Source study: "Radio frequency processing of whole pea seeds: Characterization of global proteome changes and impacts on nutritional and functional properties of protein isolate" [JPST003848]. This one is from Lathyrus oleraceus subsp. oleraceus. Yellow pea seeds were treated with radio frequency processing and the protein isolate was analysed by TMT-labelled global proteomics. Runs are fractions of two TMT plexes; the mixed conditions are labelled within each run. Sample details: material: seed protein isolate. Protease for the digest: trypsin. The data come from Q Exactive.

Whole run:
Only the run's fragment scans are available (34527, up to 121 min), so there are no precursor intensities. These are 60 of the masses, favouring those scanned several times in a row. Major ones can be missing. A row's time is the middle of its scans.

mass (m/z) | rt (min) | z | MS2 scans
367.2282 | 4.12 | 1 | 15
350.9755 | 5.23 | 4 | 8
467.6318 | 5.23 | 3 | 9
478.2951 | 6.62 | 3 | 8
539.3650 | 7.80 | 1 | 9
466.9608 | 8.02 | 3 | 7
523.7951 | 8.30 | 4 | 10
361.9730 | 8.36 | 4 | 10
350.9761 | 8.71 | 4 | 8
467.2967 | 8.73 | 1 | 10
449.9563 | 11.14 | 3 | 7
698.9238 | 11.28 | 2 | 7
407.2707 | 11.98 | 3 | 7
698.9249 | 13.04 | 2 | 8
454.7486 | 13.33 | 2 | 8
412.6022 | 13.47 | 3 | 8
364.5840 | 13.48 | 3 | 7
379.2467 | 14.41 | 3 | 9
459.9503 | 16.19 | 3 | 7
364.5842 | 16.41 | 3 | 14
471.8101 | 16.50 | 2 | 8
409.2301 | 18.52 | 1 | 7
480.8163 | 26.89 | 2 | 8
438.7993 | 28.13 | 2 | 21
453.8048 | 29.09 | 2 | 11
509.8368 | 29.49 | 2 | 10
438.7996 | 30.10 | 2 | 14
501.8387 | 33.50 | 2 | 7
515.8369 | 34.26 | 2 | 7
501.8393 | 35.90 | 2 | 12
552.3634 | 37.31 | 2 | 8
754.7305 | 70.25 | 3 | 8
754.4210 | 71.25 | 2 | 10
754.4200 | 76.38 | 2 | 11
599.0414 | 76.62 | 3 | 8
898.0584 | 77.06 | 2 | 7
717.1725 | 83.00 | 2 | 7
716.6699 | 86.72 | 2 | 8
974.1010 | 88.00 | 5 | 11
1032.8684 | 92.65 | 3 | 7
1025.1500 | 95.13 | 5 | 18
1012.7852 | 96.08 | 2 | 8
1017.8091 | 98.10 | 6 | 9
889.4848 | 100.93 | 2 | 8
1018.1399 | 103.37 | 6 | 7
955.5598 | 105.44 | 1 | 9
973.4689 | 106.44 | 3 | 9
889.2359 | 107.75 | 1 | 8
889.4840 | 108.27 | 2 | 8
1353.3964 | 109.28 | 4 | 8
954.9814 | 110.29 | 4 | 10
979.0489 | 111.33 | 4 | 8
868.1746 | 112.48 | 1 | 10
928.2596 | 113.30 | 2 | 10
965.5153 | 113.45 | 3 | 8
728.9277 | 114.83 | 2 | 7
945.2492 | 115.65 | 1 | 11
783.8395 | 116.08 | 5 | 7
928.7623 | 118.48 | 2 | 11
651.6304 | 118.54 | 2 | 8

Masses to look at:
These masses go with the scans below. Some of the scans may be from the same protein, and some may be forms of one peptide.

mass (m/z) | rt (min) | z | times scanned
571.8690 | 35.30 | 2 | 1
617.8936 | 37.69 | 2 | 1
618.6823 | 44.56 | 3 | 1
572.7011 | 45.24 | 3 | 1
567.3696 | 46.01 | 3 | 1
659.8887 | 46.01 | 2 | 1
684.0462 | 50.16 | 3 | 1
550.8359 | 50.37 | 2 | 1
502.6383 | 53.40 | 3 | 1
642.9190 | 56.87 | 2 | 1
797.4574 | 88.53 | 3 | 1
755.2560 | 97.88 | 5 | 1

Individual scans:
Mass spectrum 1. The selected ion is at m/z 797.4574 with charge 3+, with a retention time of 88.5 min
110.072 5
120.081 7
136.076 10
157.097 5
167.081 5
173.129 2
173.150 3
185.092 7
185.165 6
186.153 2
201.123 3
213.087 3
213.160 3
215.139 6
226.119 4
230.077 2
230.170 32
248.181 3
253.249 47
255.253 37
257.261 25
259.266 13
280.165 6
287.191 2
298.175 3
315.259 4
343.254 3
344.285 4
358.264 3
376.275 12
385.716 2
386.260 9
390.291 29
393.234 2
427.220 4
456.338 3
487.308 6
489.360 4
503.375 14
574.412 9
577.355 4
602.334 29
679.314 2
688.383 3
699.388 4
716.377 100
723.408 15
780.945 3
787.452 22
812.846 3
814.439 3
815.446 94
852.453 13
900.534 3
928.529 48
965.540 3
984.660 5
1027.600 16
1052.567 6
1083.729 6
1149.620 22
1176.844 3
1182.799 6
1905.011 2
Peak assignments: none made
Peptide call: unidentified

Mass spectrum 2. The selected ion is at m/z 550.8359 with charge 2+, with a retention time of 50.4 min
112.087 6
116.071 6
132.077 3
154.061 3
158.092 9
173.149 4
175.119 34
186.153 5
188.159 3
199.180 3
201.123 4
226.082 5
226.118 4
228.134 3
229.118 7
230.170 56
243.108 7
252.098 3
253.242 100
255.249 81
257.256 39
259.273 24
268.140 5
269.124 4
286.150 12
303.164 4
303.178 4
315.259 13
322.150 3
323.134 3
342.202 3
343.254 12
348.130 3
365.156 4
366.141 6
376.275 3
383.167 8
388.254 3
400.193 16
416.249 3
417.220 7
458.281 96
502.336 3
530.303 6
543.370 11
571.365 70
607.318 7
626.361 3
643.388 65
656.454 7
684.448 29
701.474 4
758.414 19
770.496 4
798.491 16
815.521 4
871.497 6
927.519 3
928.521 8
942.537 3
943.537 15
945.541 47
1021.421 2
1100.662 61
Peak assignments: 175.119 is y_1 | 303.178 is y_2 | 417.220 is y_3 | 530.303 is y_4 | 643.388 is y_5 | 758.414 is y_6 | 343.254 is b_1 | 458.281 is b_2 | 571.365 is b_3 | 684.448 is b_4 | 798.491 is b_5 | 158.092 is y_1-NH3 | 286.150 is y_2-NH3 | 400.193 is y_3-NH3 | 626.361 is y_5-NH3 | 315.259 is a_1 | 543.370 is a_3 | 656.454 is a_4 | 770.496 is a_5 | 1100.662 is parent | 201.123 is int(DL-CO) | 228.134 is int(LN) | 229.118 is int(DL) | 243.108 is int(NQ) | 342.202 is int(DLL) | 112.087 is imm. R-NH3 | 230.170 is cleaved tag
Peptide call: (+229.16)-IDLLNQR [very strong, 99%]

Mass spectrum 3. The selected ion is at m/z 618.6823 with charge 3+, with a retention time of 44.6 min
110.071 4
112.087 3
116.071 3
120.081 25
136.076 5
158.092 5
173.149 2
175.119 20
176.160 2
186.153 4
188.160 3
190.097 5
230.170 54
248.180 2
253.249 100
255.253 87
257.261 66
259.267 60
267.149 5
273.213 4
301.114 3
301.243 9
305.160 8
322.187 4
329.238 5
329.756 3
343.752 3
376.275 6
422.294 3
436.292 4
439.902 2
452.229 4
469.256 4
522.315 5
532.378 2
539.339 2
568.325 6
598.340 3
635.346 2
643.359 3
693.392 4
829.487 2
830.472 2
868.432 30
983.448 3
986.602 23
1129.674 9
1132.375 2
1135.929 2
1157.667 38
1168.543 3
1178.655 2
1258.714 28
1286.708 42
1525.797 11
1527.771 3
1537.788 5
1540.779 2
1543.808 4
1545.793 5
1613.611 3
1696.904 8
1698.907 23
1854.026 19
Peak assignments: 175.119 is y_1 | 322.187 is y_2 | 469.256 is y_3 | 568.325 is y_4 | 868.432 is y_7 | 1168.543 is y_10 | 1525.797 is y_11 | 329.238 is b_1 | 343.752 is b_2++ | 436.292 is b_4++ | 986.602 is b_5 | 522.315 is b_6++ | 1157.667 is b_7 | 1286.708 is b_8 | 693.392 is b_9++ | 158.092 is y_1-NH3 | 305.160 is y_2-NH3 | 452.229 is y_3-NH3 | 635.346 is b_8-NH3++ | 301.243 is a_1 | 1129.674 is a_7 | 1258.714 is a_8 | 1854.026 is parent | 301.114 is int(GQD) | 112.087 is imm. R-NH3 | 120.081 is imm. F | 230.170 is cleaved tag
Peptide call: (+229.16)-VK(+229.16)GQDGNEVFFR [very strong, 99%]

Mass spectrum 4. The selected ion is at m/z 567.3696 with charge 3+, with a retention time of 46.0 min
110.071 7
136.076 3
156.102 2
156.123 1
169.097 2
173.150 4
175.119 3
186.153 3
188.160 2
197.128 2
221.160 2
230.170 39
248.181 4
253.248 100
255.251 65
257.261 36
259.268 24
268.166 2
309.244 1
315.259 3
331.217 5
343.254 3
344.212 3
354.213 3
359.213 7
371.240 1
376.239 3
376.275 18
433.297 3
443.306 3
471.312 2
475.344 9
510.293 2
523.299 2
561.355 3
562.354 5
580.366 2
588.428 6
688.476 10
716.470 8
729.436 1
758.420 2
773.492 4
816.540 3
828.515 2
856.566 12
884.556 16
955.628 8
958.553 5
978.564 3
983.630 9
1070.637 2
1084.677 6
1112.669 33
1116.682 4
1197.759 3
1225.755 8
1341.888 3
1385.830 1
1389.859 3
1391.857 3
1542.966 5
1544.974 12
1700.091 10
Peak assignments: 376.275 is y_1 | 475.344 is y_2 | 588.428 is y_3 | 816.540 is y_5 | 1341.888 is y_8 | 359.213 is b_1 | 716.470 is b_2 | 884.556 is b_4 | 983.630 is b_5 | 1112.669 is b_6 | 1225.755 is b_7 | 331.217 is a_1 | 688.476 is a_2 | 856.566 is a_4 | 955.628 is a_5 | 1084.677 is a_6 | 1197.759 is a_7 | 1700.091 is parent | 268.166 is int(PAV) | 510.293 is int(PAVEL) | 230.170 is cleaved tag
Peptide call: (+229.16)-EK(+229.16)PAVELVK(+229.16) [very strong, 99%]

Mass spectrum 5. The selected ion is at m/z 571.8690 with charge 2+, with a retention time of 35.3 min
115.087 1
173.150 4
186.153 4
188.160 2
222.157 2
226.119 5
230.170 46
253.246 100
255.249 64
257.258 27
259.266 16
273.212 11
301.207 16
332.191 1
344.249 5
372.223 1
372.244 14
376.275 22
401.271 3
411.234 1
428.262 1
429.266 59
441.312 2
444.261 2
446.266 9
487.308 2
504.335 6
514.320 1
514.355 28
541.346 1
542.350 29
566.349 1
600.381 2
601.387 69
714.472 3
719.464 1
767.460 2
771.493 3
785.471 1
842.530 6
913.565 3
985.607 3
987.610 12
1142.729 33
Peak assignments: 376.275 is y_1 | 504.335 is y_2 | 601.387 is y_3 | 714.472 is y_4 | 771.493 is y_5 | 842.530 is y_6 | 301.207 is b_1 | 372.244 is b_2 | 429.266 is b_3 | 542.350 is b_4 | 767.460 is b_6 | 487.308 is y_2-NH3 | 273.212 is a_1 | 344.249 is a_2 | 401.271 is a_3 | 514.355 is a_4 | 1142.729 is parent | 230.170 is cleaved tag
Peptide call: (+229.16)-AAGIPQK(+229.16) [very strong, 99%]

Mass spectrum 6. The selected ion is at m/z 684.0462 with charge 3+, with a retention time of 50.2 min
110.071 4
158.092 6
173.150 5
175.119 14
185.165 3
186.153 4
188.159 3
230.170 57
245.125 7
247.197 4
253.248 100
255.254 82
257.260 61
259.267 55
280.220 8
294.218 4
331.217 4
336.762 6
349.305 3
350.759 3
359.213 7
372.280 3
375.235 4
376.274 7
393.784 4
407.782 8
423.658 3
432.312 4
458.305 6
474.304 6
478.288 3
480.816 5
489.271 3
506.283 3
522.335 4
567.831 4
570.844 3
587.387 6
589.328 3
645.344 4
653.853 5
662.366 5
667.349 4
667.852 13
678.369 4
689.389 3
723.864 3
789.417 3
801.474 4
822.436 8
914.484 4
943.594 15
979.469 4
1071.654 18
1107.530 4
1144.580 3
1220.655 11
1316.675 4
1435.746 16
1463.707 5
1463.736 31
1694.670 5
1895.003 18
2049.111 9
Peak assignments: 175.119 is y_1 | 375.235 is y_3 | 474.304 is y_4 | 587.387 is y_5 | 979.469 is y_8 | 1107.530 is y_9 | 1463.707 is y_12 | 294.218 is b_1++ | 350.759 is b_2++ | 407.782 is b_3++ | 943.594 is b_4 | 1071.654 is b_5 | 1220.655 is b_6 | 667.852 is b_7++ | 1463.736 is b_8 | 158.092 is y_1-NH3 | 245.125 is y_2-NH3 | 1316.675 is b_7-H2O | 723.864 is b_8-NH3++ | 1435.746 is a_8 | 678.369 is parent-NH3+++ | 230.170 is cleaved tag
Peptide call: [+229.1629]-K[+229.1629]LNEQC[+45.9877]NEIVISR [strong, 90%]

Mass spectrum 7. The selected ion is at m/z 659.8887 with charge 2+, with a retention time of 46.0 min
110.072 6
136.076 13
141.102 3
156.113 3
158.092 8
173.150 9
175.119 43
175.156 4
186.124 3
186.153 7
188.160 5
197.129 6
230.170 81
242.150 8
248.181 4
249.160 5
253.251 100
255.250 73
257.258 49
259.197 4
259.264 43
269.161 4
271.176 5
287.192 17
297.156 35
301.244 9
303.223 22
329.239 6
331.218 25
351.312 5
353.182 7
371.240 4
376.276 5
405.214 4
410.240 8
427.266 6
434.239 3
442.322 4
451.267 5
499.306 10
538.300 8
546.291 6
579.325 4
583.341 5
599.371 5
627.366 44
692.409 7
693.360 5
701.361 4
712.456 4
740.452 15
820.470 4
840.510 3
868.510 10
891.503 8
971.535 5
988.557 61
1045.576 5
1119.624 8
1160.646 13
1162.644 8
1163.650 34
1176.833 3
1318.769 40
Peak assignments: 175.119 is y_1 | 451.267 is y_3 | 579.325 is y_4 | 692.409 is y_5 | 820.470 is y_6 | 891.503 is y_7 | 988.557 is y_8 | 331.218 is b_1 | 499.306 is b_3 | 627.366 is b_4 | 740.452 is b_5 | 868.510 is b_6 | 158.092 is y_1-NH3 | 271.176 is y_2-NH3 | 434.239 is y_3-NH3 | 971.535 is y_8-NH3 | 303.223 is a_1 | 599.371 is a_4 | 712.456 is a_5 | 840.510 is a_6 | 1318.769 is parent | 297.156 is int(PAQ) | 405.214 is int(LQY) | 410.240 is int(PAQL) | 538.300 is int(PAQLQ) | 701.361 is int(PAQLQY) | 136.076 is imm. Y | 230.170 is cleaved tag
Peptide call: (+229.16)-TPAQLQYLR [very strong, 99%]

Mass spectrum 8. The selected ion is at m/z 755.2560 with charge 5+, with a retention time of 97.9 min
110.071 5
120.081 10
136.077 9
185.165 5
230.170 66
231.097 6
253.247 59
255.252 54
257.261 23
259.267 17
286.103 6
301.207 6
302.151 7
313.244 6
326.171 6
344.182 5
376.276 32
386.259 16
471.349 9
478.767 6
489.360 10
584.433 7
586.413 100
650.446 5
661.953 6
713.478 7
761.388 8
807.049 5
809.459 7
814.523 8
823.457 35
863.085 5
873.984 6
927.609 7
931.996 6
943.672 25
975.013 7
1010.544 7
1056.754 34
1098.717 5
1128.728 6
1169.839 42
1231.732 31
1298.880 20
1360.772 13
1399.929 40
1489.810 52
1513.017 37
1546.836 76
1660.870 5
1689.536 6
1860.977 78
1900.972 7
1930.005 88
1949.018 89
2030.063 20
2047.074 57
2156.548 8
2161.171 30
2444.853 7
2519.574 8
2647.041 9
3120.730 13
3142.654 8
Peak assignments: 376.276 is y_1 | 489.360 is y_2 | 586.413 is y_3 | 943.672 is y_4 | 1056.754 is y_5 | 1169.839 is y_6 | 1298.880 is y_7 | 1399.929 is y_8 | 1513.017 is y_9 | 863.085 is y_11++ | 301.207 is b_1 | 761.388 is b_5 | 1231.732 is b_7 | 1360.772 is b_8 | 1489.810 is b_9 | 1546.836 is b_10 | 823.457 is b_11++ | 873.984 is b_12++ | 1949.018 is b_14 | 975.013 is b_14++ | 2161.171 is b_16 | 471.349 is y_2-H2O | 2030.063 is b_15-H2O | 231.097 is int(TE) | 326.171 is int(LTE-H2O) | 344.182 is int(LTE) | 584.433 is int(LLK(+229.16)) | 713.478 is int(ELLK(+229.16)) | 230.170 is cleaved tag
Peptide call: (+229.16)-ATTEELK(+229.16)EEGVTDSVLVLTELLK(+229.16)PLK(+229.16) [very strong, 99%]

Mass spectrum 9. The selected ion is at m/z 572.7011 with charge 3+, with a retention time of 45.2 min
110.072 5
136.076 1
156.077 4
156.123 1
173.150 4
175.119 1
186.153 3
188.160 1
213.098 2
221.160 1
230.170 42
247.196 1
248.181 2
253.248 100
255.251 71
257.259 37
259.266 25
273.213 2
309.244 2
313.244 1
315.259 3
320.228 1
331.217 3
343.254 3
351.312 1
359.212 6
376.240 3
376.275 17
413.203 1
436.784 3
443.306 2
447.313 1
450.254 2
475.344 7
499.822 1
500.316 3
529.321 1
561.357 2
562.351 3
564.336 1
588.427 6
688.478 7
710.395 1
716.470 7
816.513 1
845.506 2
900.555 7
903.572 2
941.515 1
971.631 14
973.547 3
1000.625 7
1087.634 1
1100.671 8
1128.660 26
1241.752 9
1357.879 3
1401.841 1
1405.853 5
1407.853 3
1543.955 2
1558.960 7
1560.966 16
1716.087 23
Peak assignments: 376.275 is y_1 | 475.344 is y_2 | 588.427 is y_3 | 903.572 is y_6 | 1000.625 is y_7 | 1357.879 is y_8 | 359.212 is b_1 | 716.470 is b_2 | 900.555 is b_4 | 500.316 is b_5++ | 1128.660 is b_6 | 1241.752 is b_7 | 331.217 is a_1 | 688.478 is a_2 | 1100.671 is a_6 | 1716.087 is parent | 413.203 is int(PSVE) | 230.170 is cleaved tag
Peptide call: (+229.16)-EK(+229.16)PSVELVK(+229.16) [very strong, 99%]

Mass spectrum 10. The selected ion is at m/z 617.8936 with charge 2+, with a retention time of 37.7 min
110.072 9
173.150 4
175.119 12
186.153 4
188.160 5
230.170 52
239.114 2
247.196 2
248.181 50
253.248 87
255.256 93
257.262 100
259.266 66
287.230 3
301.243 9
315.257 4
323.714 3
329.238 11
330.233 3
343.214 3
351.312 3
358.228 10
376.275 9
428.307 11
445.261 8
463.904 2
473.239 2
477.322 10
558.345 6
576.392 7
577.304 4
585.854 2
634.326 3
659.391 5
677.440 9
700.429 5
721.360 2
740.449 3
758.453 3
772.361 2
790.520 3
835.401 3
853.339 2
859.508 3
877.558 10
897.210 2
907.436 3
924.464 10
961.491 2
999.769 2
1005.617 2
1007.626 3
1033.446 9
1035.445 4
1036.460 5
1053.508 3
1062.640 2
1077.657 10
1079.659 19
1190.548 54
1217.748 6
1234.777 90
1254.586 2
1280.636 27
Peak assignments: 376.275 is y_1 | 477.322 is y_2 | 576.392 is y_3 | 677.440 is y_4 | 790.520 is y_5 | 877.558 is y_6 | 358.228 is b_1 | 445.261 is b_2 | 558.345 is b_3 | 659.391 is b_4 | 758.453 is b_5 | 859.508 is b_6 | 740.449 is b_5-H2O | 330.233 is a_1 | 1234.777 is parent | 230.170 is cleaved tag
Peptide call: (+229.16)-QSLTVTK(+229.16) [strong, 90%]

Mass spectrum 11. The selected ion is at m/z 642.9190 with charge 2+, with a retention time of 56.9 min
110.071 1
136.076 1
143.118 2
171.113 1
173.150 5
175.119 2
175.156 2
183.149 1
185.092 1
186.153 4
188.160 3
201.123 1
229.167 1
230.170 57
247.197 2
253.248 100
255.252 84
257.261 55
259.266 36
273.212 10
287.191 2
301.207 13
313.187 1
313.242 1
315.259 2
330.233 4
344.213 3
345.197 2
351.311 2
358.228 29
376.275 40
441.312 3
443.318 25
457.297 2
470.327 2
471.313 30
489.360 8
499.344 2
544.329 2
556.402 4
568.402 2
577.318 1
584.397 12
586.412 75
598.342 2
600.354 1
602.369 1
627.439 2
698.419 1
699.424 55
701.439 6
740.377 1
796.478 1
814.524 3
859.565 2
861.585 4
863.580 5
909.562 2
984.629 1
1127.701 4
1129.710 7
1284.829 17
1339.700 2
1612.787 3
Peak assignments: 376.275 is y_1 | 489.360 is y_2 | 586.412 is y_3 | 701.439 is y_4 | 814.524 is y_5 | 984.629 is y_7 | 301.207 is b_1 | 358.228 is b_2 | 471.313 is b_3 | 584.397 is b_4 | 699.424 is b_5 | 796.478 is b_6 | 909.562 is b_7 | 568.402 is y_3-H2O | 273.212 is a_1 | 330.233 is a_2 | 443.318 is a_3 | 556.402 is a_4 | 1284.829 is parent | 143.118 is int(GI-CO) | 171.113 is int(GI) | 230.170 is cleaved tag
Peptide call: (+229.16)-AGIIDPLK(+229.16) [very strong, 99%]

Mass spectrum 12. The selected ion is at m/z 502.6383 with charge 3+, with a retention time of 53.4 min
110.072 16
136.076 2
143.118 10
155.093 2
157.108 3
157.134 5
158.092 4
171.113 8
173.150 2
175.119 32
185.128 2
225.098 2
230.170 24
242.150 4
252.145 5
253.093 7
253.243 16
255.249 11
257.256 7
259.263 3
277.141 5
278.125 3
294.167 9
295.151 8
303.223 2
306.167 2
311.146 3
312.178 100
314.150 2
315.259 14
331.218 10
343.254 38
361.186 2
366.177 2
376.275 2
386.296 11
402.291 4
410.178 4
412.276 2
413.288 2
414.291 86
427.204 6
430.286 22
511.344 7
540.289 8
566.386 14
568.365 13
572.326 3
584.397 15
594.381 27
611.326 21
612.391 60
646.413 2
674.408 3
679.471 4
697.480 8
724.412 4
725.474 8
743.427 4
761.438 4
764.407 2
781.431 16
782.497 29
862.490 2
Peak assignments: 175.119 is y_1 | 312.178 is y_2 | 427.204 is y_3 | 540.289 is y_4 | 611.326 is y_5 | 306.167 is y_5++ | 724.412 is y_6 | 781.431 is y_7 | 343.254 is b_1 | 414.291 is b_2 | 511.344 is b_3 | 612.391 is b_4 | 725.474 is b_5 | 782.497 is b_6 | 157.108 is y_1-H2O | 158.092 is y_1-NH3 | 294.167 is y_2-H2O | 295.151 is y_2-NH3 | 410.178 is y_3-NH3 | 764.407 is y_7-NH3 | 594.381 is b_4-H2O | 315.259 is a_1 | 386.296 is a_2 | 584.397 is a_4 | 697.480 is a_5 | 143.118 is int(IG-CO) | 157.134 is int(IA-CO) | 171.113 is int(IG) | 185.128 is int(IA) | 225.098 is int(DH-CO) | 242.150 is int(GIA) | 253.093 is int(DH) | 366.177 is int(IDH) | 110.072 is imm. H | 230.170 is cleaved tag
Peptide call: (+229.16)-LAPTIGIAIDHR [very strong, 99%]

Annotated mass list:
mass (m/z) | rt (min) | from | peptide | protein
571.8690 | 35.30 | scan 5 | (+229.16)-AAGIPQK(+229.16) | a variant or close relative of 60S ribosomal protein L13 (A0A9D4VZG3)
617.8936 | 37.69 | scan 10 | (+229.16)-QSLTVTK(+229.16) | Annexin (A0A9D4VGM5)
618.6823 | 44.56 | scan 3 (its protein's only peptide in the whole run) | (+229.16)-VK(+229.16)GQDGNEVFFR | Small ubiquitin- modifier 1 (A0A9D5AKP3) (rests on one peptide)
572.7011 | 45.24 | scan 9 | (+229.16)-EK(+229.16)PSVELVK(+229.16) | a variant or close relative of 60S ribosomal protein L13 (A0A9D4VZG3)
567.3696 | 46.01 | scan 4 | (+229.16)-EK(+229.16)PAVELVK(+229.16) | 60S ribosomal protein L13 (A0A9D4VZG3)
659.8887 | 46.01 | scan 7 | (+229.16)-TPAQLQYLR | Annexin (A0A9D4VGM5)
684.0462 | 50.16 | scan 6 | [+229.1629]-K[+229.1629]LNEQC[+45.9877]NEIVISR | Uncharacterized protein (A0A9D4XYV0)
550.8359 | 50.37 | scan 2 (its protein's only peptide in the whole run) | (+229.16)-IDLLNQR | Endoplasmic reticulum transmembrane protein (A0A9D4VGC5) (rests on one peptide)
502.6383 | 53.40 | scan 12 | (+229.16)-LAPTIGIAIDHR | 60S ribosomal protein L13 (A0A9D4VZG3)
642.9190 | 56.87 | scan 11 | (+229.16)-AGIIDPLK(+229.16) | Chaperonin CPN60-2, mitochondrial (A0A9D5ABC0)
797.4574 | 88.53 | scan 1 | unknown | -
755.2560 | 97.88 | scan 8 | (+229.16)-ATTEELK(+229.16)EEGVTDSVLVLTELLK(+229.16)PLK(+229.16) | Uncharacterized protein (A0A9D4XYV0)

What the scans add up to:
- Scans 4, 5, 9 and 12: 4 peptides of 60S ribosomal protein L13 (KIW84_060211, A0A9D4VZG3) or of its close relatives.
- Scans 6 and 8: 2 peptides of Uncharacterized protein (KIW84_032929, A0A9D4XYV0). These scans cover residues 498-523 and 579-591 of its 713 residues.
- Scans 7 and 10: 2 peptides of Annexin (KIW84_070014, A0A9D4VGM5). These scans cover residues 94-100 and 113-121 of its 315 residues.